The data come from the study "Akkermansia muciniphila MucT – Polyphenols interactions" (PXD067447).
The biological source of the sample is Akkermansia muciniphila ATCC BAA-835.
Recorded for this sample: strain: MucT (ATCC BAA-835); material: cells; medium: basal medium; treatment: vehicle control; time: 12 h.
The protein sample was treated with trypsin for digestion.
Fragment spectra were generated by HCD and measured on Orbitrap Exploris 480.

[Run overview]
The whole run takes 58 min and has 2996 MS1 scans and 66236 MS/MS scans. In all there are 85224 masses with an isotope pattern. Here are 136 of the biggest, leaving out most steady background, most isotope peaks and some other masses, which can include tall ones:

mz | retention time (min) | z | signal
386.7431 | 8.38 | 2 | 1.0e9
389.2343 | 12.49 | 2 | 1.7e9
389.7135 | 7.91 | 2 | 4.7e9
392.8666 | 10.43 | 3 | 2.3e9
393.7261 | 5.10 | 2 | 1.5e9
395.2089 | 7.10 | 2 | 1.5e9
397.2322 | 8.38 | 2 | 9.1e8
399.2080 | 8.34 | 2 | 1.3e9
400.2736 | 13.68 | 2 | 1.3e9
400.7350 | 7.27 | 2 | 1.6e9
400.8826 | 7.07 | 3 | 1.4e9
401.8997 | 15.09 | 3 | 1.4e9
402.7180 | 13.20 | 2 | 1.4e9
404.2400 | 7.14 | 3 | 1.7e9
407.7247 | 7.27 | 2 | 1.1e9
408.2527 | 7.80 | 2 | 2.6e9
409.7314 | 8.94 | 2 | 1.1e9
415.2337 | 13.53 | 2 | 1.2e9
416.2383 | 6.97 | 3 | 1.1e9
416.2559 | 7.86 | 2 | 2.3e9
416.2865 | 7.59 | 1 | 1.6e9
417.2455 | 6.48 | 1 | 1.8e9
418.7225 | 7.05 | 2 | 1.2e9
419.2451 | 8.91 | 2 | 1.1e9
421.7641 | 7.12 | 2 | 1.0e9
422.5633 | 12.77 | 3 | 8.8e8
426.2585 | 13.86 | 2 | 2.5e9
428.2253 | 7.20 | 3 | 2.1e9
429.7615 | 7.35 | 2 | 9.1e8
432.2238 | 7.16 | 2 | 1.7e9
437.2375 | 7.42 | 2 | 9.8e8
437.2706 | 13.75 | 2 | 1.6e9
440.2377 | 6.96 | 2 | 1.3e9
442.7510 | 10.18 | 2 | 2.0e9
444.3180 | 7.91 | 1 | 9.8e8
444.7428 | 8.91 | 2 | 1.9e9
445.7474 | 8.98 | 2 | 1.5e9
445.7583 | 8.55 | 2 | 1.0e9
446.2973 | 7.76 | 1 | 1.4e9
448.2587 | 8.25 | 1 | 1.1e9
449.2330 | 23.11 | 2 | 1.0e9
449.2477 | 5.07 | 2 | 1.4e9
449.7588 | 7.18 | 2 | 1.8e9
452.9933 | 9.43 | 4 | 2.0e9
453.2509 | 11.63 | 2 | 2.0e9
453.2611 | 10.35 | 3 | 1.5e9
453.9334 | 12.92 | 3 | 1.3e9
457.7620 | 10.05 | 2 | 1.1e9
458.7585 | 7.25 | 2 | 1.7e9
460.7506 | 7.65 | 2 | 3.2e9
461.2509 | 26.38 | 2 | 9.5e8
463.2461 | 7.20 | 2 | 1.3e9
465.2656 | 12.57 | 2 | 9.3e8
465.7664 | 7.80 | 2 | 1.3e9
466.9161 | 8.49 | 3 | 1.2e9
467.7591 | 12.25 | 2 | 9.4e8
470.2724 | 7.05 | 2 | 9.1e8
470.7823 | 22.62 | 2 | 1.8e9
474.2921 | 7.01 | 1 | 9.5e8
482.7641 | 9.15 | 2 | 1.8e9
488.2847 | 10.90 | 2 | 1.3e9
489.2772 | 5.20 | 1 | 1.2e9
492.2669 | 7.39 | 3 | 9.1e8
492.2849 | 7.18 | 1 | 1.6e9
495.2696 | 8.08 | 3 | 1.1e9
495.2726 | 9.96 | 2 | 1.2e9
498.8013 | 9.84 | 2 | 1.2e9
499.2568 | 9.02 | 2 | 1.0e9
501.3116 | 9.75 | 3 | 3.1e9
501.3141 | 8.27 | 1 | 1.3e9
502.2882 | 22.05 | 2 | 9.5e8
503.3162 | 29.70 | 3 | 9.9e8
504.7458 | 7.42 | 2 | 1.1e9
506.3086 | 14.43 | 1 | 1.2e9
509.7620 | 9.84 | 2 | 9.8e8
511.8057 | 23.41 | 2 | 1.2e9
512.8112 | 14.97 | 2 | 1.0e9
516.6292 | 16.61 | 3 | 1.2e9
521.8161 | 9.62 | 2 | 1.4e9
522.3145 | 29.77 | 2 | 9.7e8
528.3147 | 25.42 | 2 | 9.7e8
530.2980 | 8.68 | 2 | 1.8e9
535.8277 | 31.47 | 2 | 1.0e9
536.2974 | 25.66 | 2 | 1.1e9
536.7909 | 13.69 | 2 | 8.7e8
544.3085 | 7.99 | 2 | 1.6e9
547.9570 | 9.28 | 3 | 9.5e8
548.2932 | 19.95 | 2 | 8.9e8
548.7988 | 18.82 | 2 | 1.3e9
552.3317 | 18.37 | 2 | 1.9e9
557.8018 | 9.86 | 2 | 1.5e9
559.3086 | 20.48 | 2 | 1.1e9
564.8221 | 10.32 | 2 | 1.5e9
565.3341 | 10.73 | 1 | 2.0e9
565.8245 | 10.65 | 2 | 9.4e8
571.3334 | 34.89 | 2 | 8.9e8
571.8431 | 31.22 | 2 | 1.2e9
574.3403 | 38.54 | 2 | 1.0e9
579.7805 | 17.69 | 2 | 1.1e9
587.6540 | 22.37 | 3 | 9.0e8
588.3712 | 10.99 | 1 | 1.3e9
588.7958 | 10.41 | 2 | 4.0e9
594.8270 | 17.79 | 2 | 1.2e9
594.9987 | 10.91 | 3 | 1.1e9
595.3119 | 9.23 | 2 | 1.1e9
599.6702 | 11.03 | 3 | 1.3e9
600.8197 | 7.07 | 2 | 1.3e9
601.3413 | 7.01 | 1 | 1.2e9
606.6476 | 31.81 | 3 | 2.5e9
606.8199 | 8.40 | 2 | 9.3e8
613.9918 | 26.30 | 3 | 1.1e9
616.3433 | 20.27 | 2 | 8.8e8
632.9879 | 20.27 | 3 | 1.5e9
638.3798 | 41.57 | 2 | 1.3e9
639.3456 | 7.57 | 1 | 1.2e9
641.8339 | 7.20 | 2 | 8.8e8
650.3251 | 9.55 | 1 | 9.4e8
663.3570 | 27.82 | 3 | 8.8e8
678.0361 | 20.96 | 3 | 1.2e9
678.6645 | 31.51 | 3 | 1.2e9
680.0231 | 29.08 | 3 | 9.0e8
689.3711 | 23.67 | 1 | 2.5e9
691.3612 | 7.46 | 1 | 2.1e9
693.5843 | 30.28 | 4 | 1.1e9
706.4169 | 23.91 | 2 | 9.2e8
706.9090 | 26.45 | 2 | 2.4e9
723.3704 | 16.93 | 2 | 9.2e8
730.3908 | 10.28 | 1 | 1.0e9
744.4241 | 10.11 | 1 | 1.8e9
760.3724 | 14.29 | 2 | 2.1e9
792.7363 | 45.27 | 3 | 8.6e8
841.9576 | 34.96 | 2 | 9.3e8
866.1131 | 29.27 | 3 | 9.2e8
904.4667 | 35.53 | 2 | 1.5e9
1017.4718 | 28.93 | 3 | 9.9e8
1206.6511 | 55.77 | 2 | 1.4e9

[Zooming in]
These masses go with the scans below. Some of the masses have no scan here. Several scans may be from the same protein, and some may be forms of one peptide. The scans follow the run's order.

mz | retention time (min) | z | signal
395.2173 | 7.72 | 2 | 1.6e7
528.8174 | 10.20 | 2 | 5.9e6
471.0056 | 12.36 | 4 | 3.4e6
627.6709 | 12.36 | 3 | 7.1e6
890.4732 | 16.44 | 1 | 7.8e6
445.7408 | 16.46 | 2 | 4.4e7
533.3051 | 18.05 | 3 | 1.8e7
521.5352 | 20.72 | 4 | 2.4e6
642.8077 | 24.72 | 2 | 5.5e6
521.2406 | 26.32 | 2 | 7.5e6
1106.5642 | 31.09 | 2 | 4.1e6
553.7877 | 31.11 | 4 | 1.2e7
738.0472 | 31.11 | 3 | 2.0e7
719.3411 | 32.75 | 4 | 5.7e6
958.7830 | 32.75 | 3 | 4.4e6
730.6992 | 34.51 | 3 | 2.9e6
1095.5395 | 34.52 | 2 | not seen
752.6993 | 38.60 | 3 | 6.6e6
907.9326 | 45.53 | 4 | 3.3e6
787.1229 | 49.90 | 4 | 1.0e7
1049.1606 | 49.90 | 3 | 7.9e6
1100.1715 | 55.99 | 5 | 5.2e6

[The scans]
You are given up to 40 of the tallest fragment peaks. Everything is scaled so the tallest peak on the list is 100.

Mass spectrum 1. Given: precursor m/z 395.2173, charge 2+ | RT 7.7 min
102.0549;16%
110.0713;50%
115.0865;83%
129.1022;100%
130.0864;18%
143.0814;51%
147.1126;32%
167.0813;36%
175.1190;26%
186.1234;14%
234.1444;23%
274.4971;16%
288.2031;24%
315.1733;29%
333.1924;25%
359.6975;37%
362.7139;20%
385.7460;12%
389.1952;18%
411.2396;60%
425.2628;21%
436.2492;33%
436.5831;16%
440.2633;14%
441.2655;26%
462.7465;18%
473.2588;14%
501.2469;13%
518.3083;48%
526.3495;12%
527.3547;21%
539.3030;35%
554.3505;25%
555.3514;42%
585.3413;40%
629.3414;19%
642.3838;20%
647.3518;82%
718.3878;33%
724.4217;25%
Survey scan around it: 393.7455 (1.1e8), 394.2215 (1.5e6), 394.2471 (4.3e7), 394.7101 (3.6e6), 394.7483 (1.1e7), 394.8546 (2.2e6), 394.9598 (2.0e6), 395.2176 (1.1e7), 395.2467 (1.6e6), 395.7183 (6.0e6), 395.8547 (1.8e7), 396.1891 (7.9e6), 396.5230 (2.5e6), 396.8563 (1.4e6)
Best match: AAEGKWK
Assignment confidence: near certain
Next best: none found
Source protein: DNA polymerase III delta' subunit (Amuc_0612, B2UPH2)
Annotation:
102.0549;16% [imm. E]
110.0713;50% [?]
115.0865;83% [a(2)]
129.1022;100% [y(1)-18]
130.0864;18% [y(1)-17]
143.0814;51% [b(2)]
147.1126;32% [y(1)]
167.0813;36% [?]
175.1190;26% [?]
186.1234;14% [?]
234.1444;23% [?]
274.4971;16% [?]
288.2031;24% [?]
315.1733;29% [y(5)-18(2+)]
333.1924;25% [y(2)]
359.6975;37% [y(6)(2+)]
362.7139;20% [?]
385.7460;12% [?]
389.1952;18% [?]
411.2396;60% [?]
425.2628;21% [?]
436.2492;33% [?]
436.5831;16% [?]
440.2633;14% [?]
441.2655;26% [?]
462.7465;18% [?]
473.2588;14% [?]
501.2469;13% [int(EGKW)]
518.3083;48% [y(4)]
526.3495;12% [?]
527.3547;21% [?]
539.3030;35% [?]
554.3505;25% [?]
555.3514;42% [?]
585.3413;40% [?]
629.3414;19% [y(5)-18]
642.3838;20% [?]
647.3518;82% [y(5)]
718.3878;33% [y(6)]
724.4217;25% [?]

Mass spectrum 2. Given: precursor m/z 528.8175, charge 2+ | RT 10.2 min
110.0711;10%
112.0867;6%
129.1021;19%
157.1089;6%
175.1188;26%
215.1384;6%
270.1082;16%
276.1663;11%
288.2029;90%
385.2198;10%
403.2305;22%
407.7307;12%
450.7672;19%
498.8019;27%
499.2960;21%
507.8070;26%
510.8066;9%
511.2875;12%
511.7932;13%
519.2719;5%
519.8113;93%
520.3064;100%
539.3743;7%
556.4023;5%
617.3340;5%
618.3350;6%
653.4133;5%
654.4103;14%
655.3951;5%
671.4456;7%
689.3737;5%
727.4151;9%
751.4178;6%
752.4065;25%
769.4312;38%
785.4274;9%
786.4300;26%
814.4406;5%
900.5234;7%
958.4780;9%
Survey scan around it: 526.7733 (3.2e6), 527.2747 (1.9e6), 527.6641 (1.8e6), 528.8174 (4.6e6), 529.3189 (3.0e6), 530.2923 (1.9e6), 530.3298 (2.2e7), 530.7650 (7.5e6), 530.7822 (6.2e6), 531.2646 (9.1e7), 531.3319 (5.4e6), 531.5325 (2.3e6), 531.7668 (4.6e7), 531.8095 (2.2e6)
Best match: RILRDDIR
Assignment confidence: near certain
Next best: none found
Source protein: DNA polymerase III delta' subunit (Amuc_0612, B2UPH2)
Annotation:
110.0711;10% [?]
112.0867;6% [imm. R-17]
129.1021;19% [?]
157.1089;6% [y(1)-18]
175.1188;26% [y(1)]
215.1384;6% [?]
270.1082;16% [?]
276.1663;11% [?]
288.2029;90% [y(2)]
385.2198;10% [b(6)(2+)]
403.2305;22% [y(3)]
407.7307;12% [?]
450.7672;19% [y(7)(2+)]
498.8019;27% [?]
499.2960;21% [?]
507.8070;26% [?]
510.8066;9% [?]
511.2875;12% [?]
511.7932;13% [?]
519.2719;5% [?]
519.8113;93% [p-18(2+)]
520.3064;100% [p-17(2+)]
539.3743;7% [b(4)]
556.4023;5% [?]
617.3340;5% [?]
618.3350;6% [?]
653.4133;5% [?]
654.4103;14% [b(5)]
655.3951;5% [?]
671.4456;7% [?]
689.3737;5% [?]
727.4151;9% [?]
751.4178;6% [b(6)-18]
752.4065;25% [b(6)-17]
769.4312;38% [b(6)]
785.4274;9% [?]
786.4300;26% [?]
814.4406;5% [?]
900.5234;7% [y(7)]
958.4780;9% [?]

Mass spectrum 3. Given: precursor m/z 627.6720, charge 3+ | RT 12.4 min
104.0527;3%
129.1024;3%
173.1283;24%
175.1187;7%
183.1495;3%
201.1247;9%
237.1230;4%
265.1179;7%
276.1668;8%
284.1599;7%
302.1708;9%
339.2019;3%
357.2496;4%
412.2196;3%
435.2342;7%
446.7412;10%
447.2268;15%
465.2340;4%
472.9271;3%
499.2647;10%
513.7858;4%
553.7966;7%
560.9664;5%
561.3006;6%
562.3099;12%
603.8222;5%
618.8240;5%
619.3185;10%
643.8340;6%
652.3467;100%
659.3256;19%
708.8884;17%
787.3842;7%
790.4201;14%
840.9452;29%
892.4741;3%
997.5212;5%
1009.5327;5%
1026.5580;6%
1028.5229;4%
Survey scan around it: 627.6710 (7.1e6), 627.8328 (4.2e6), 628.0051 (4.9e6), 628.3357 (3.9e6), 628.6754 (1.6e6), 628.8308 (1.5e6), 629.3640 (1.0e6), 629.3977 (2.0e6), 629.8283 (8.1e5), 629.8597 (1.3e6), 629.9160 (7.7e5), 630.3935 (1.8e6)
Best match: SITYLPGKEPHPRETR
Assignment confidence: near certain
Next best: none found
Source protein: NADH dehydrogenase (Quinone) (Amuc_1612, B2ULY8)
Annotation:
104.0527;3% [?]
129.1024;3% [?]
173.1283;24% [a(2)]
175.1187;7% [y(1)]
183.1495;3% [?]
201.1247;9% [b(2)]
237.1230;4% [int(TY-28)]
265.1179;7% [int(TY)]
276.1668;8% [y(2)]
284.1599;7% [b(3)-18]
302.1708;9% [b(3)]
339.2019;3% [?]
357.2496;4% [?]
412.2196;3% [int(PGKE)]
435.2342;7% [?]
446.7412;10% [y(7)(2+)]
447.2268;15% [b(4)-18]
465.2340;4% [b(4)]
472.9271;3% [?]
499.2647;10% [?]
513.7858;4% [?]
553.7966;7% [?]
560.9664;5% [y(14)(3+)]
561.3006;6% [y(14)(3+) iso1]
562.3099;12% [?]
603.8222;5% [y(10)(2+)]
618.8240;5% [?]
619.3185;10% [?]
643.8340;6% [y(11)-17(2+)]
652.3467;100% [y(11)(2+)]
659.3256;19% [?]
708.8884;17% [y(12)(2+)]
787.3842;7% [?]
790.4201;14% [y(13)(2+)]
840.9452;29% [y(14)(2+)]
892.4741;3% [y(7)]
997.5212;5% [?]
1009.5327;5% [?]
1026.5580;6% [?]
1028.5229;4% [?]

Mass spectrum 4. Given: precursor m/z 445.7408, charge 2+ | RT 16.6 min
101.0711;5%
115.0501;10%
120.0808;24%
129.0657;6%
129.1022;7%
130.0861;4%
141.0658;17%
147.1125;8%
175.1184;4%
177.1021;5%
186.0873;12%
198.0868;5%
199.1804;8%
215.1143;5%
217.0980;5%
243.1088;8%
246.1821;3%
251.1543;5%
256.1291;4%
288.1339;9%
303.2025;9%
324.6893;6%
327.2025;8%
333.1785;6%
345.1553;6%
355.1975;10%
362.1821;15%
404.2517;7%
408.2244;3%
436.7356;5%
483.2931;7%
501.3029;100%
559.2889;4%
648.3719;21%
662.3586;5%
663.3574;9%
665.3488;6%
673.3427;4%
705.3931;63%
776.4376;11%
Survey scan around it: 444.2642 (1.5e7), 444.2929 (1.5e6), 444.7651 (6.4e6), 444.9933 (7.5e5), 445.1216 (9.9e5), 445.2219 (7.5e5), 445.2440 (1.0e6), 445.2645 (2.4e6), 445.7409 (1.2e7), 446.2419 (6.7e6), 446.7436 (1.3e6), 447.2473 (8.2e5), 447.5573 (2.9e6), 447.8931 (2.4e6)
Best match: GGAGFPTGVK
Assignment confidence: near certain
Next best: none found
Source protein: NADH dehydrogenase (Quinone) (Amuc_1612, B2ULY8)
Annotation:
101.0711;5% [int(GA-28)]
115.0501;10% [b(2)]
120.0808;24% [imm. F]
129.0657;6% [int(GA)]
129.1022;7% [y(1)-18]
130.0861;4% [y(1)-17]
141.0658;17% [?]
147.1125;8% [y(1)]
175.1184;4% [?]
177.1021;5% [?]
186.0873;12% [b(3)]
198.0868;5% [?]
199.1804;8% [?]
215.1143;5% [a(4)]
217.0980;5% [?]
243.1088;8% [b(4)]
246.1821;3% [y(2)]
251.1543;5% [y(5)(2+)]
256.1291;4% [int(PTG)]
288.1339;9% [?]
303.2025;9% [y(3)]
324.6893;6% [y(6)(2+)]
327.2025;8% [?]
333.1785;6% [?]
345.1553;6% [?]
355.1975;10% [int(PTGV)]
362.1821;15% [?]
404.2517;7% [y(4)]
408.2244;3% [y(9)-18(2+)]
436.7356;5% [p-18(2+)]
483.2931;7% [y(5)-18]
501.3029;100% [y(5)]
559.2889;4% [?]
648.3719;21% [y(6)]
662.3586;5% [?]
663.3574;9% [?]
665.3488;6% [?]
673.3427;4% [?]
705.3931;63% [y(7)]
776.4376;11% [y(8)]

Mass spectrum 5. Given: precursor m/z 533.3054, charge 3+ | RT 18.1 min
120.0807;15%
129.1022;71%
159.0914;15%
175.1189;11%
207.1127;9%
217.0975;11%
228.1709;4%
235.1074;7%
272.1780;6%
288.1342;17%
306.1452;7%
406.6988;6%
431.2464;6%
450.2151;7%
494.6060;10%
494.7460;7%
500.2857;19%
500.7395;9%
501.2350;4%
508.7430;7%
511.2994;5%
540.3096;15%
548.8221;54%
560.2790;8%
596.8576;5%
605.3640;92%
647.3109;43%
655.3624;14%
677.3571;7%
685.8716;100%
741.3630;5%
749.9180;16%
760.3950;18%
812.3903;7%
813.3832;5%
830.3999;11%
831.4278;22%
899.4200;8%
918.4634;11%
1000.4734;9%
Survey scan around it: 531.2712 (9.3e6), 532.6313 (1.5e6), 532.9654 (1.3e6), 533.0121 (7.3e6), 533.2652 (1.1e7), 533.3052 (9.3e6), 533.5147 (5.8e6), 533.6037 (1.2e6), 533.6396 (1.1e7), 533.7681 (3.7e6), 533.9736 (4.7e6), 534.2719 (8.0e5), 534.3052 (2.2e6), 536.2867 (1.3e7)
Best match: no confident match
Some peaks fit a peptide that may have been co-isolated: KRGEETEWITSADDHNIK (4+, m/z 533.01): y(4) 511.30, y(7) 812.39, b(7) 830.40, y(8) 899.42, y(9) 1000.47

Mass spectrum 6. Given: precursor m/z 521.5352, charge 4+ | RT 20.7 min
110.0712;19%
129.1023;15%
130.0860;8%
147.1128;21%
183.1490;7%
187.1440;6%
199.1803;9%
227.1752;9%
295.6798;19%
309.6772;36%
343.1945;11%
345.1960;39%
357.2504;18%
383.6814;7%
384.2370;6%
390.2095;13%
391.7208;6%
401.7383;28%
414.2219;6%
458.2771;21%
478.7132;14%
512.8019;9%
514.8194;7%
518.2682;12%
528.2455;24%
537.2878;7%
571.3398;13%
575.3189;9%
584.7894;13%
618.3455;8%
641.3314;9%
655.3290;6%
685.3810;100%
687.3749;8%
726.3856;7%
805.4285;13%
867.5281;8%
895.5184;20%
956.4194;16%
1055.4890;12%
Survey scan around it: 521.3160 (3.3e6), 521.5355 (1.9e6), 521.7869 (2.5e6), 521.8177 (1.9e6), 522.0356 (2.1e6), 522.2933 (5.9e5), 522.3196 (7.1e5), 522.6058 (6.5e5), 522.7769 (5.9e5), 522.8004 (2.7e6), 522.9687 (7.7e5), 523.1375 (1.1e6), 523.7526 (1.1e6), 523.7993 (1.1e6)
Best match: NRLPHALLIVGDEHQGASR
Assignment confidence: near certain
Next best: none found
Source protein: DNA polymerase III delta' subunit (Amuc_0612, B2UPH2)
Annotation:
110.0712;19% [imm. H]
129.1023;15% [?]
130.0860;8% [?]
147.1128;21% [?]
183.1490;7% [?]
187.1440;6% [?]
199.1803;9% [int(LL-28)]
227.1752;9% [int(LL)]
295.6798;19% [?]
309.6772;36% [b(5)(2+)]
343.1945;11% [?]
345.1960;39% [b(6)(2+)]
357.2504;18% [?]
383.6814;7% [y(7)-18(2+)]
384.2370;6% [b(3)]
390.2095;13% [y(4)]
391.7208;6% [?]
401.7383;28% [b(7)(2+)]
414.2219;6% [?]
458.2771;21% [b(8)(2+)]
478.7132;14% [y(9)(2+)]
512.8019;9% [?]
514.8194;7% [b(9)(2+)]
518.2682;12% [y(5)]
528.2455;24% [y(10)(2+)]
537.2878;7% [?]
571.3398;13% [?]
575.3189;9% [?]
584.7894;13% [y(11)(2+)]
618.3455;8% [b(5)]
641.3314;9% [y(12)(2+)]
655.3290;6% [y(6)]
685.3810;100% [?]
687.3749;8% [?]
726.3856;7% [?]
805.4285;13% [?]
867.5281;8% [?]
895.5184;20% [?]
956.4194;16% [y(9)]
1055.4890;12% [y(10)]
Probably co-isolated: RMAVLNPLK (2+, m/z 521.32): y(1) 147.11, y(3) 357.25, b(5) 571.34, b(6) 685.38, b(8) 895.52

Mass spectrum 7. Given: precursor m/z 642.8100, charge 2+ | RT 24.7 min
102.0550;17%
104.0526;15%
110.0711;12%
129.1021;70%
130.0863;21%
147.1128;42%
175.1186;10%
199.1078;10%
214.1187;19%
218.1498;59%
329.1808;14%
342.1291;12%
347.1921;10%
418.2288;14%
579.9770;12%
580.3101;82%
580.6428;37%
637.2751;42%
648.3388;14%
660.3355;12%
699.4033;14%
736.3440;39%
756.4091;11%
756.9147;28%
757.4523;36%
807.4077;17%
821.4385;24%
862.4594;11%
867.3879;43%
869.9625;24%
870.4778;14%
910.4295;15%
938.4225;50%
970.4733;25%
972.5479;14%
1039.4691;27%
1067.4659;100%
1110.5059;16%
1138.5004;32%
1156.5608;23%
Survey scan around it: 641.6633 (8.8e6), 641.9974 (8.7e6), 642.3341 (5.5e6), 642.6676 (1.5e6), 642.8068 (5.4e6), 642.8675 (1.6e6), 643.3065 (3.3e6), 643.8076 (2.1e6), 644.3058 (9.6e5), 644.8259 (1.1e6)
Best match: SRFMDVMAEAK
Assignment confidence: near certain
Next best: none found
Source protein: DNA polymerase III delta' subunit (Amuc_0612, B2UPH2)
Annotation:
102.0550;17% [imm. E]
104.0526;15% [imm. M]
110.0711;12% [?]
129.1021;70% [y(1)-18]
130.0863;21% [y(1)-17]
147.1128;42% [y(1)]
175.1186;10% [?]
199.1078;10% [?]
214.1187;19% [?]
218.1498;59% [y(2)]
329.1808;14% [y(3)-18]
342.1291;12% [?]
347.1921;10% [y(3)]
418.2288;14% [y(4)]
579.9770;12% [?]
580.3101;82% [?]
580.6428;37% [?]
637.2751;42% [b(5)]
648.3388;14% [y(6)]
660.3355;12% [?]
699.4033;14% [?]
736.3440;39% [b(6)]
756.4091;11% [?]
756.9147;28% [?]
757.4523;36% [?]
807.4077;17% [?]
821.4385;24% [?]
862.4594;11% [?]
867.3879;43% [b(7)]
869.9625;24% [?]
870.4778;14% [?]
910.4295;15% [a(8)]
938.4225;50% [b(8)]
970.4733;25% [?]
972.5479;14% [?]
1039.4691;27% [a(9)]
1067.4659;100% [b(9)]
1110.5059;16% [a(10)]
1138.5004;32% [b(10)]
1156.5608;23% [?]

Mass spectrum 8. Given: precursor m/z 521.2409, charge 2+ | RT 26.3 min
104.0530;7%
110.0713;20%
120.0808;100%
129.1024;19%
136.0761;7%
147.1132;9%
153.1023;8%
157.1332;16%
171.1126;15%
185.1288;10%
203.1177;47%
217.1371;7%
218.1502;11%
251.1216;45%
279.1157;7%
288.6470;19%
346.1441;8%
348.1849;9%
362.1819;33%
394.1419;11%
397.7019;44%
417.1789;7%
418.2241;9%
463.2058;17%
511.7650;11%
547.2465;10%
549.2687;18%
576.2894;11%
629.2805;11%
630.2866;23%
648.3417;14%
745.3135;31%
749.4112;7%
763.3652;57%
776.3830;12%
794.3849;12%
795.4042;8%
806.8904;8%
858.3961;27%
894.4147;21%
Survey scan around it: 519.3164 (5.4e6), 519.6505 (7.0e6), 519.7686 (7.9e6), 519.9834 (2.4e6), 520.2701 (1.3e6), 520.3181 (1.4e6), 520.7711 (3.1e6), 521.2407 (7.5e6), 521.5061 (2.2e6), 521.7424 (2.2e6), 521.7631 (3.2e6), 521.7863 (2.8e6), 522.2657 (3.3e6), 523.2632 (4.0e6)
Compared with scan 7, this peptide measures about 243.14 Da lighter. The peaks in common include scan 7's y(1), y(2), y(4) and y(6). Moved by the same mass: scan 7's b(5) to 394.14 (b(3) here).
Best match: FMDVMAEAK
Assignment confidence: near certain
Next best: none found
Source protein: DNA polymerase III delta' subunit (Amuc_0612, B2UPH2)
Annotation:
104.0530;7% [imm. M]
110.0713;20% [?]
120.0808;100% [imm. F]
129.1024;19% [y(1)-18]
136.0761;7% [?]
147.1132;9% [y(1)]
153.1023;8% [?]
157.1332;16% [?]
171.1126;15% [?]
185.1288;10% [?]
203.1177;47% [?]
217.1371;7% [?]
218.1502;11% [y(2)]
251.1216;45% [a(2)]
279.1157;7% [b(2)]
288.6470;19% [?]
346.1441;8% [int(MDV)]
348.1849;9% [?]
362.1819;33% [?]
394.1419;11% [b(3)]
397.7019;44% [?]
417.1789;7% [int(DVMA)]
418.2241;9% [y(4)]
463.2058;17% [?]
511.7650;11% [?]
547.2465;10% [?]
549.2687;18% [y(5)]
576.2894;11% [?]
629.2805;11% [?]
630.2866;23% [?]
648.3417;14% [y(6)]
745.3135;31% [?]
749.4112;7% [?]
763.3652;57% [y(7)]
776.3830;12% [?]
794.3849;12% [?]
795.4042;8% [?]
806.8904;8% [?]
858.3961;27% [?]
894.4147;21% [y(8)]

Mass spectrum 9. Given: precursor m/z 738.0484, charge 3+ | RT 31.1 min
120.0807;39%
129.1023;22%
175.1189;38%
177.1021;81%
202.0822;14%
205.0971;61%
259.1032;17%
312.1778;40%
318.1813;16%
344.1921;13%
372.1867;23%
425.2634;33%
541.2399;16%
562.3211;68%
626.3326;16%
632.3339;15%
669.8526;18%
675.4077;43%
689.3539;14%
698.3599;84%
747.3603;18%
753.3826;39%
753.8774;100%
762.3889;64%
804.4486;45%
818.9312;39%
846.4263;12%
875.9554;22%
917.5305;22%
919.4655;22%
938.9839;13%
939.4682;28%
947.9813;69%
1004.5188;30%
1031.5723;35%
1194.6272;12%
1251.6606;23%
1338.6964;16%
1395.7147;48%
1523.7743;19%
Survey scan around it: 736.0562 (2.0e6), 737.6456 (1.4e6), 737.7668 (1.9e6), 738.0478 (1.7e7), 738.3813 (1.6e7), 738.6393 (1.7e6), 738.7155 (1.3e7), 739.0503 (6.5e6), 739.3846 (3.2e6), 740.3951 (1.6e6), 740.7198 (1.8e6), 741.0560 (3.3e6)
Best match: GFLGSNIQGSGYNLEIHLHR
Assignment confidence: near certain
Next best: none found
Source protein: NADH dehydrogenase (Quinone) (Amuc_1612, B2ULY8)
Annotation:
120.0807;39% [imm. F]
129.1023;22% [?]
175.1189;38% [y(1)]
177.1021;81% [a(2)]
202.0822;14% [int(SN)]
205.0971;61% [b(2)]
259.1032;17% [int(GSN)]
312.1778;40% [y(2)]
318.1813;16% [b(3)]
344.1921;13% [?]
372.1867;23% [int(LGSN)]
425.2634;33% [y(3)]
541.2399;16% [?]
562.3211;68% [y(4)]
626.3326;16% [y(10)(2+)]
632.3339;15% [?]
669.8526;18% [y(11)(2+)]
675.4077;43% [y(5)]
689.3539;14% [?]
698.3599;84% [y(12)(2+)]
747.3603;18% [?]
753.3826;39% [y(13)-18(2+)]
753.8774;100% [y(13)-17(2+)]
762.3889;64% [y(13)(2+)]
804.4486;45% [y(6)]
818.9312;39% [y(14)(2+)]
846.4263;12% [?]
875.9554;22% [y(15)(2+)]
917.5305;22% [y(7)]
919.4655;22% [y(16)(2+)]
938.9839;13% [y(17)-18(2+)]
939.4682;28% [y(17)-17(2+)]
947.9813;69% [y(17)(2+)]
1004.5188;30% [y(18)(2+)]
1031.5723;35% [y(8)]
1194.6272;12% [y(9)]
1251.6606;23% [y(10)]
1338.6964;16% [y(11)]
1395.7147;48% [y(12)]
1523.7743;19% [y(13)]

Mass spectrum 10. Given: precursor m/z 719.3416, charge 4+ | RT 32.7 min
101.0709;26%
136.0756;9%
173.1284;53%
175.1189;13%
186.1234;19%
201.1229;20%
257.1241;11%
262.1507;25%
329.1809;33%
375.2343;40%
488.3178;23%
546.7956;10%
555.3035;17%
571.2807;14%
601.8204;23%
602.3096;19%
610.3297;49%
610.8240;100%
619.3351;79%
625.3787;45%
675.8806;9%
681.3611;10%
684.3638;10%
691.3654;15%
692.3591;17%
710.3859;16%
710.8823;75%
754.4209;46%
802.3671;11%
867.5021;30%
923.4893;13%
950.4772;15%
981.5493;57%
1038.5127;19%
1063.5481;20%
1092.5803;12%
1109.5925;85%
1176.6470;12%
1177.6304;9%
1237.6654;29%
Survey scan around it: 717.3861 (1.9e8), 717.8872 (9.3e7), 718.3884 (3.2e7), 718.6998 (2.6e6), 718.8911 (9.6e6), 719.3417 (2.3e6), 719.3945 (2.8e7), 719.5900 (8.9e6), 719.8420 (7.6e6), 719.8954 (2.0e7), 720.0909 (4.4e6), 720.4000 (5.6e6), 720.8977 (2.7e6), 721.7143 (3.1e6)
Best match: NVNREGWNTSIDCYLADGGYEELKK
Assignment confidence: toss-up
Next best: none found
Source protein: NADH dehydrogenase (Quinone) (Amuc_1612, B2ULY8), if the peptide is right
Annotation:
101.0709;26% [?]
136.0756;9% [imm. Y]
173.1284;53% [?]
175.1189;13% [?]
186.1234;19% [a(2)]
201.1229;20% [?]
257.1241;11% [?]
262.1507;25% [?]
329.1809;33% [?]
375.2343;40% [?]
488.3178;23% [?]
546.7956;10% [?]
555.3035;17% [?]
571.2807;14% [?]
601.8204;23% [?]
602.3096;19% [?]
610.3297;49% [?]
610.8240;100% [?]
619.3351;79% [?]
625.3787;45% [?]
675.8806;9% [?]
681.3611;10% [?]
684.3638;10% [?]
691.3654;15% [?]
692.3591;17% [?]
710.3859;16% [?]
710.8823;75% [?]
754.4209;46% [?]
802.3671;11% [y(14)(2+)]
867.5021;30% [?]
923.4893;13% [y(8)]
950.4772;15% [?]
981.5493;57% [?]
1038.5127;19% [y(9)]
1063.5481;20% [?]
1092.5803;12% [?]
1109.5925;85% [?]
1176.6470;12% [?]
1177.6304;9% [?]
1237.6654;29% [?]
Probably co-isolated: SIQQNLEHILSR (2+, m/z 719.40): y(1) 175.12, b(2) 201.12, y(2) 262.15, b(3) 329.18, y(3) 375.23, y(4) 488.32, b(5) 571.28, y(5) 625.38, b(6) 684.36, y(6) 754.42, y(7) 867.50, y(8) 981.55, b(9) 1063.55, y(10) 1237.67

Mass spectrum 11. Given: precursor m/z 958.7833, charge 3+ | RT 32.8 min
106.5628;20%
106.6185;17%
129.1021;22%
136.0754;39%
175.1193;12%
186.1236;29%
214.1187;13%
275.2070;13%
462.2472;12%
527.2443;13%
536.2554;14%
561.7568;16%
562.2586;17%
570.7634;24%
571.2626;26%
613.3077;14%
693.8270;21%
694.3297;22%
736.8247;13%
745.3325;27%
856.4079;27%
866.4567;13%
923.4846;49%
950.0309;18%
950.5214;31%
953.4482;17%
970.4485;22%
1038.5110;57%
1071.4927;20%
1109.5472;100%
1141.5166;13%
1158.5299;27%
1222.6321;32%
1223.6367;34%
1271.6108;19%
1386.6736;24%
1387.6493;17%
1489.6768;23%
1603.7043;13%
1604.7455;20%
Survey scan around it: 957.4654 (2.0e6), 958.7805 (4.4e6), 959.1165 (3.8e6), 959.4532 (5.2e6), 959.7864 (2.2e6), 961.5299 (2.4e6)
Best match: NVNREGWNTSIDCYLADGGYEELKK
Assignment confidence: near certain
Next best: none found
Source protein: NADH dehydrogenase (Quinone) (Amuc_1612, B2ULY8)
Annotation:
106.5628;20% [?]
106.6185;17% [?]
129.1021;22% [y(1)-18]
136.0754;39% [imm. Y]
175.1193;12% [?]
186.1236;29% [a(2)]
214.1187;13% [b(2)]
275.2070;13% [y(2)]
462.2472;12% [y(8)(2+)]
527.2443;13% [b(9)-18(2+)]
536.2554;14% [b(9)(2+)]
561.7568;16% [?]
562.2586;17% [?]
570.7634;24% [b(10)-18(2+)]
571.2626;26% [b(10)-17(2+)]
613.3077;14% [b(5)]
693.8270;21% [b(12)(2+)]
694.3297;22% [b(12)(2+) iso1]
736.8247;13% [b(13)-17(2+)]
745.3325;27% [b(13)(2+)]
856.4079;27% [b(7)]
866.4567;13% [y(7)]
923.4846;49% [y(8)]
950.0309;18% [?]
950.5214;31% [?]
953.4482;17% [?]
970.4485;22% [b(8)]
1038.5110;57% [y(9)]
1071.4927;20% [b(9)]
1109.5472;100% [y(10)]
1141.5166;13% [b(10)-17]
1158.5299;27% [b(10)]
1222.6321;32% [y(11)]
1223.6367;34% [y(11) iso1]
1271.6108;19% [b(11)]
1386.6736;24% [?]
1387.6493;17% [?]
1489.6768;23% [b(13)]
1603.7043;13% [y(14)]
1604.7455;20% [?]

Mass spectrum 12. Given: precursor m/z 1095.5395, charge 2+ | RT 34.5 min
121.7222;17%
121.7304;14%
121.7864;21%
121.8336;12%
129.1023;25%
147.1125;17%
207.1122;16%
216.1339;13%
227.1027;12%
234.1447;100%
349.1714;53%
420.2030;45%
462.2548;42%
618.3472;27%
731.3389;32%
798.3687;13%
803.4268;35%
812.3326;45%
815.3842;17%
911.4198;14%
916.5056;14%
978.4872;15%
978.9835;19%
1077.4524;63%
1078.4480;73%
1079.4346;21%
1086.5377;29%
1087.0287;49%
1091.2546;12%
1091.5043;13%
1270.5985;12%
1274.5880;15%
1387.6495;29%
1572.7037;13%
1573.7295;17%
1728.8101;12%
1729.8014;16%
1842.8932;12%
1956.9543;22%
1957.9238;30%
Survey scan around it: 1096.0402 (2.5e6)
Best match: AYSEYEVREFLGQGVIDSK
Assignment confidence: near certain
Next best: none found
Source protein: GYF domain-containing protein (Amuc_0252, B2UME6)
Annotation:
121.7222;17% [?]
121.7304;14% [?]
121.7864;21% [?]
121.8336;12% [?]
129.1023;25% [y(1)-18]
147.1125;17% [y(1)]
207.1122;16% [a(2)]
216.1339;13% [y(2)-18]
227.1027;12% [?]
234.1447;100% [y(2)]
349.1714;53% [y(3)]
420.2030;45% [?]
462.2548;42% [y(4)]
618.3472;27% [y(6)]
731.3389;32% [?]
798.3687;13% [?]
803.4268;35% [y(8)]
812.3326;45% [?]
815.3842;17% [b(14)(2+)]
911.4198;14% [?]
916.5056;14% [y(9)]
978.4872;15% [y(17)(2+)]
978.9835;19% [b(17)(2+)]
1077.4524;63% [?]
1078.4480;73% [?]
1079.4346;21% [?]
1086.5377;29% [p-18(2+)]
1087.0287;49% [p-17(2+)]
1091.2546;12% [?]
1091.5043;13% [?]
1270.5985;12% [?]
1274.5880;15% [b(10)]
1387.6495;29% [b(11)]
1572.7037;13% [b(13)]
1573.7295;17% [?]
1728.8101;12% [b(15)]
1729.8014;16% [b(15) iso1]
1842.8932;12% [?]
1956.9543;22% [b(17)]
1957.9238;30% [?]

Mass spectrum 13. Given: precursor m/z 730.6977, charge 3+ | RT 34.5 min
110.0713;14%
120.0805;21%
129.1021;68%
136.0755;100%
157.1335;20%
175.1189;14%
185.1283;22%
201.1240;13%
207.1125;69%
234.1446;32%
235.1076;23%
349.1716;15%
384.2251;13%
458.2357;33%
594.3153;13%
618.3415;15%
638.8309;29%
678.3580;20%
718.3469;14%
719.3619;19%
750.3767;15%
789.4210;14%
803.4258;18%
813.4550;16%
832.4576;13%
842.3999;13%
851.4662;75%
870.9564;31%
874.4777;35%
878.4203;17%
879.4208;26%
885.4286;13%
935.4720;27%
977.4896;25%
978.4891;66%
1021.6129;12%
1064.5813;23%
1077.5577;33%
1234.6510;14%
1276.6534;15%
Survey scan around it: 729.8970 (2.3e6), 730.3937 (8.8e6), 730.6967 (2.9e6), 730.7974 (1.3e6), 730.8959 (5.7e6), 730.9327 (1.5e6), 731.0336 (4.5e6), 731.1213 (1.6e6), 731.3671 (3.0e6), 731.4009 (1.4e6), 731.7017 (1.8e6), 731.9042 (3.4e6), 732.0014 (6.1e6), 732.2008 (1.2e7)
Same neutral mass as scan 12, in a different charge state and at about the same time. Shared peaks include that scan's y(2), y(3), y(6), y(8) and y(17)(2+).
Best match: AYSEYEVREFLGQGVIDSK
Assignment confidence: very likely
Next best: none found
Source protein: GYF domain-containing protein (Amuc_0252, B2UME6)
Annotation:
110.0713;14% [?]
120.0805;21% [imm. F]
129.1021;68% [y(1)-18]
136.0755;100% [imm. Y]
157.1335;20% [?]
175.1189;14% [?]
185.1283;22% [?]
201.1240;13% [?]
207.1125;69% [a(2)]
234.1446;32% [y(2)]
235.1076;23% [b(2)]
349.1716;15% [y(3)]
384.2251;13% [?]
458.2357;33% [?]
594.3153;13% [?]
618.3415;15% [y(6)]
638.8309;29% [?]
678.3580;20% [?]
718.3469;14% [?]
719.3619;19% [?]
750.3767;15% [?]
789.4210;14% [?]
803.4258;18% [y(8)]
813.4550;16% [?]
832.4576;13% [?]
842.3999;13% [?]
851.4662;75% [?]
870.9564;31% [?]
874.4777;35% [?]
878.4203;17% [?]
879.4208;26% [?]
885.4286;13% [?]
935.4720;27% [?]
977.4896;25% [?]
978.4891;66% [y(17)(2+)]
1021.6129;12% [?]
1064.5813;23% [?]
1077.5577;33% [?]
1234.6510;14% [?]
1276.6534;15% [?]

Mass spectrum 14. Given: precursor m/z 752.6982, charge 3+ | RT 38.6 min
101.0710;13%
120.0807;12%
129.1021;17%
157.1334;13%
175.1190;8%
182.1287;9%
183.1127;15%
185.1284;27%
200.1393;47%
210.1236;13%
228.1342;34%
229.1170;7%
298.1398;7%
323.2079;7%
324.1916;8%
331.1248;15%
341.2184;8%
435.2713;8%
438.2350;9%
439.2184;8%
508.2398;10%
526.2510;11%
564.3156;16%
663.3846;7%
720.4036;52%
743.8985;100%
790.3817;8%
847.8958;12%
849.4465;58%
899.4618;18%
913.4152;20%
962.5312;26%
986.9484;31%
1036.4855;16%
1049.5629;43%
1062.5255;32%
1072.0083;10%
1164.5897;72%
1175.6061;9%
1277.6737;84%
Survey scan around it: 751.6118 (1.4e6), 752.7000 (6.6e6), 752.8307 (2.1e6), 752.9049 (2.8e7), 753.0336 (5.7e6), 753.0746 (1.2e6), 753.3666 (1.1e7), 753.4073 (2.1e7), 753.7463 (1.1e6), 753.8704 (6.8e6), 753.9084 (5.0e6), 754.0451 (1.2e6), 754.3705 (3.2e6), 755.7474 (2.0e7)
Best match: IAVFMDAERMNDEAANAFLK
Assignment confidence: very likely
Next best: none found
Source protein: DNA polymerase III delta' subunit (Amuc_0612, B2UPH2)
Annotation:
101.0710;13% [?]
120.0807;12% [imm. F]
129.1021;17% [y(1)-18]
157.1334;13% [a(2)]
175.1190;8% [?]
182.1287;9% [?]
183.1127;15% [?]
185.1284;27% [b(2)]
200.1393;47% [?]
210.1236;13% [?]
228.1342;34% [?]
229.1170;7% [?]
298.1398;7% [?]
323.2079;7% [?]
324.1916;8% [?]
331.1248;15% [?]
341.2184;8% [?]
435.2713;8% [?]
438.2350;9% [?]
439.2184;8% [?]
508.2398;10% [?]
526.2510;11% [?]
564.3156;16% [?]
663.3846;7% [y(6)]
720.4036;52% [?]
743.8985;100% [?]
790.3817;8% [y(14)(2+)]
847.8958;12% [y(15)(2+)]
849.4465;58% [?]
899.4618;18% [?]
913.4152;20% [y(16)(2+)]
962.5312;26% [?]
986.9484;31% [y(17)(2+)]
1036.4855;16% [y(18)(2+)]
1049.5629;43% [?]
1062.5255;32% [?]
1072.0083;10% [y(19)(2+)]
1164.5897;72% [?]
1175.6061;9% [?]
1277.6737;84% [?]
Probably co-isolated: SDQIYFFDTTLR (2+, m/z 753.37): y(1) 175.12, b(3) 331.12, y(7) 899.46, y(8) 1062.53, y(9) 1175.61

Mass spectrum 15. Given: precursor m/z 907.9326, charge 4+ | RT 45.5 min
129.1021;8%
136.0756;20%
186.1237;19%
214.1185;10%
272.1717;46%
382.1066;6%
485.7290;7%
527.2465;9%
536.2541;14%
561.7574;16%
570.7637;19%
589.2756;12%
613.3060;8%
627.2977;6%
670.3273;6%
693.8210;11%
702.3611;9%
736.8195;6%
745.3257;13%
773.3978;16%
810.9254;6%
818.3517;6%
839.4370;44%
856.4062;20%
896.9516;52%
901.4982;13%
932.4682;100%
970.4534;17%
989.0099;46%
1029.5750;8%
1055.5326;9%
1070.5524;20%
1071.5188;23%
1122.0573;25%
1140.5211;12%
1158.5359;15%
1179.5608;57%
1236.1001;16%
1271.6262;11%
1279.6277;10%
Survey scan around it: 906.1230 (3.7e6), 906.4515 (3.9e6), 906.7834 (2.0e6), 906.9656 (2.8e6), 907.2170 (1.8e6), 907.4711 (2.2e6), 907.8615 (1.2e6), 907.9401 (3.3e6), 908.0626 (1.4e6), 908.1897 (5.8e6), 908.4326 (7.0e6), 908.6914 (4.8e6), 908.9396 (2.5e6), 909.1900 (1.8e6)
Compared with scan 11, this peptide measures about 754.37 Da heavier. Recurring here: scan 11's b(5), b(7), b(8), b(9)(2+), b(10), b(11), b(12)(2+) and b(13)(2+). Shifted by that mass, divided by the ion's charge: that scan's y(8)(2+) to 839.44 (y(15)(2+) here).
Best match: NVNREGWNTSIDCYLADGGYEELKKALGMEPR
Assignment confidence: near certain
Next best: none found
Source protein: NADH dehydrogenase (Quinone) (Amuc_1612, B2ULY8)
Annotation:
129.1021;8% [?]
136.0756;20% [imm. Y]
186.1237;19% [a(2)]
214.1185;10% [b(2)]
272.1717;46% [y(2)]
382.1066;6% [int(DCY)]
485.7290;7% [b(8)(2+)]
527.2465;9% [b(9)-18(2+)]
536.2541;14% [b(9)(2+)]
561.7574;16% [?]
570.7637;19% [b(10)-18(2+)]
589.2756;12% [y(5)]
613.3060;8% [b(5)]
627.2977;6% [b(11)-18(2+)]
670.3273;6% [b(6)]
693.8210;11% [b(12)(2+)]
702.3611;9% [y(6)]
736.8195;6% [b(13)-17(2+)]
745.3257;13% [b(13)(2+)]
773.3978;16% [y(7)]
810.9254;6% [y(14)(2+)]
818.3517;6% [b(14)-17(2+)]
839.4370;44% [y(15)(2+)]
856.4062;20% [b(7)]
896.9516;52% [y(16)(2+)]
901.4982;13% [y(8)]
932.4682;100% [y(17)(2+)]
970.4534;17% [b(8)]
989.0099;46% [y(18)(2+)]
1029.5750;8% [?]
1055.5326;9% [?]
1070.5524;20% [y(19)(2+)]
1071.5188;23% [?]
1122.0573;25% [y(20)(2+)]
1140.5211;12% [b(10)-18]
1158.5359;15% [b(10)]
1179.5608;57% [y(21)(2+)]
1236.1001;16% [y(22)(2+)]
1271.6262;11% [b(11)]
1279.6277;10% [y(23)(2+)]

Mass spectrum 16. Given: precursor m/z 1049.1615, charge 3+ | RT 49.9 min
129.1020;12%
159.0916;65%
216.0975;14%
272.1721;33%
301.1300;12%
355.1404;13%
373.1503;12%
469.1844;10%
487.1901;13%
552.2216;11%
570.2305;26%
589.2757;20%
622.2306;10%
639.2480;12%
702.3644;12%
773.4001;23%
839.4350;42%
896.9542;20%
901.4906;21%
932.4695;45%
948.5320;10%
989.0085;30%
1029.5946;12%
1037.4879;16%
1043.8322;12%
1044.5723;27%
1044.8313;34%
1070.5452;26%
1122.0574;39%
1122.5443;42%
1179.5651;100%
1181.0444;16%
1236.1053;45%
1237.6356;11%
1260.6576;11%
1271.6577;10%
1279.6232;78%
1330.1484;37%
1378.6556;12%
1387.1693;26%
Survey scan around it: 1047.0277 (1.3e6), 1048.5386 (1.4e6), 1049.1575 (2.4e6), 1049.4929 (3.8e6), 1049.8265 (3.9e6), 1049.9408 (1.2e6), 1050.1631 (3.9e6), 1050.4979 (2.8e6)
Compared with scan 15, the neutral mass is about 483.24 Da lighter. The peaks in common include scan 15's y(16)(2+), y(17)(2+), y(18)(2+), y(19)(2+), y(20)(2+), y(21)(2+), y(22)(2+) and y(23)(2+).
Best match: EGWNTSIDCYLADGGYEELKKALGMEPR
Assignment confidence: near certain
Next best: none found
Source protein: NADH dehydrogenase (Quinone) (Amuc_1612, B2ULY8)
Annotation:
129.1020;12% [?]
159.0916;65% [imm. W]
216.0975;14% [int(NT)]
272.1721;33% [y(2)]
301.1300;12% [int(WN)]
355.1404;13% [b(3)-18]
373.1503;12% [b(3)]
469.1844;10% [b(4)-18]
487.1901;13% [b(4)]
552.2216;11% [?]
570.2305;26% [b(5)-18]
589.2757;20% [y(5)]
622.2306;10% [?]
639.2480;12% [?]
702.3644;12% [y(6)]
773.4001;23% [y(7)]
839.4350;42% [y(15)(2+)]
896.9542;20% [y(16)(2+)]
901.4906;21% [y(8)]
932.4695;45% [y(17)(2+)]
948.5320;10% [?]
989.0085;30% [y(18)(2+)]
1029.5946;12% [y(9)]
1037.4879;16% [?]
1043.8322;12% [?]
1044.5723;27% [?]
1044.8313;34% [?]
1070.5452;26% [y(19)(2+)]
1122.0574;39% [y(20)(2+)]
1122.5443;42% [?]
1179.5651;100% [y(21)(2+)]
1181.0444;16% [?]
1236.1053;45% [y(22)(2+)]
1237.6356;11% [?]
1260.6576;11% [?]
1271.6577;10% [?]
1279.6232;78% [y(23)(2+)]
1330.1484;37% [y(24)(2+)]
1378.6556;12% [y(25)-17(2+)]
1387.1693;26% [y(25)(2+)]

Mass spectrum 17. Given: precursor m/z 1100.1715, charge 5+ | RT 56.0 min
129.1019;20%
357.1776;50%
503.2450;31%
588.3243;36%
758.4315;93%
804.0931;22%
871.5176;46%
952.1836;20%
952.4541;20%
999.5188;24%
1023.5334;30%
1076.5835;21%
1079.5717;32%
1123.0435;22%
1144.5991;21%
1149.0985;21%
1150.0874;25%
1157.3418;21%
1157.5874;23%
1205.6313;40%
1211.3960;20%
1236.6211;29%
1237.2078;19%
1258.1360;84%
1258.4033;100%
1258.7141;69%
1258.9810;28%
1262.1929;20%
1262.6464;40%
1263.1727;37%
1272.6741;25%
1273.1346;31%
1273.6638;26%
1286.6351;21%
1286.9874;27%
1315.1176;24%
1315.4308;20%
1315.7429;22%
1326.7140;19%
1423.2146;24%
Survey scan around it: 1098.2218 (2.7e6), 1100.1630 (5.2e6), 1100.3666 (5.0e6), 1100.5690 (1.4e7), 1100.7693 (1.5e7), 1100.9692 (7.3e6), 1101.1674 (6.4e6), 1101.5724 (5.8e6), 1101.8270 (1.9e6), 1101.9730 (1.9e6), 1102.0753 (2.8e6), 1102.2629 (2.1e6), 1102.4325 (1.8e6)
Best match: unknown

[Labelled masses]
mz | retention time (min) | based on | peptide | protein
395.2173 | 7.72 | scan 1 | AAEGKWK | DNA polymerase III delta' subunit (B2UPH2)
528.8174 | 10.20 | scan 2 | RILRDDIR | DNA polymerase III delta' subunit (B2UPH2)
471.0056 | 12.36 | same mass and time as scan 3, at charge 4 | SITYLPGKEPHPRETR | NADH dehydrogenase (Quinone) (B2ULY8)
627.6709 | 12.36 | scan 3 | SITYLPGKEPHPRETR | NADH dehydrogenase (Quinone) (B2ULY8)
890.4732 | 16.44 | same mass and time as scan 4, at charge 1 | GGAGFPTGVK | NADH dehydrogenase (Quinone) (B2ULY8)
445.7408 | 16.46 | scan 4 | GGAGFPTGVK | NADH dehydrogenase (Quinone) (B2ULY8)
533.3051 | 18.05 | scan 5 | unlabelled | -
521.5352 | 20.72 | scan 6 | NRLPHALLIVGDEHQGASR | DNA polymerase III delta' subunit (B2UPH2)
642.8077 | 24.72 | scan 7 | SRFMDVMAEAK | DNA polymerase III delta' subunit (B2UPH2)
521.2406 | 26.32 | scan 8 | FMDVMAEAK | DNA polymerase III delta' subunit (B2UPH2)
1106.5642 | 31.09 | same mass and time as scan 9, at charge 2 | GFLGSNIQGSGYNLEIHLHR | NADH dehydrogenase (Quinone) (B2ULY8)
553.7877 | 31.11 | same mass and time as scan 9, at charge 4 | GFLGSNIQGSGYNLEIHLHR | NADH dehydrogenase (Quinone) (B2ULY8)
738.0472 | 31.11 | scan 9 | GFLGSNIQGSGYNLEIHLHR | NADH dehydrogenase (Quinone) (B2ULY8)
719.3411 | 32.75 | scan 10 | NVNREGWNTSIDCYLADGGYEELKK (uncertain) | NADH dehydrogenase (Quinone) (B2ULY8), if the peptide is right
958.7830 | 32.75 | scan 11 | NVNREGWNTSIDCYLADGGYEELKK | NADH dehydrogenase (Quinone) (B2ULY8)
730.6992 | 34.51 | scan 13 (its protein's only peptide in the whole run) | AYSEYEVREFLGQGVIDSK | GYF domain-containing protein (B2UME6) (rests on one peptide)
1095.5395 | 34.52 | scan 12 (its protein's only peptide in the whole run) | AYSEYEVREFLGQGVIDSK | GYF domain-containing protein (B2UME6) (rests on one peptide)
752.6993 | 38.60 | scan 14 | IAVFMDAERMNDEAANAFLK | DNA polymerase III delta' subunit (B2UPH2)
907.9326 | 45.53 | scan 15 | NVNREGWNTSIDCYLADGGYEELKKALGMEPR | NADH dehydrogenase (Quinone) (B2ULY8)
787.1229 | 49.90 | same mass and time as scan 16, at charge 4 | EGWNTSIDCYLADGGYEELKKALGMEPR | NADH dehydrogenase (Quinone) (B2ULY8)
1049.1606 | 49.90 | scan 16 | EGWNTSIDCYLADGGYEELKKALGMEPR | NADH dehydrogenase (Quinone) (B2ULY8)
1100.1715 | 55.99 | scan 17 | unlabelled | -

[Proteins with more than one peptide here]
- Scans 1, 2, 6, 7, 8 and 14: 6 peptides of DNA polymerase III delta' subunit (Amuc_0612, B2UPH2). These scans cover residues 19-37, 73-80, 90-116 and 187-197 of its 322 residues.
- Scans 3, 4, 9, 11, 15 and 16: 6 peptides of NADH dehydrogenase (Quinone) (Amuc_1612, B2ULY8). These scans cover residues 2-17, 22-53, 68-77 and 158-177 of its 466 residues. Scan 10 may belong here too.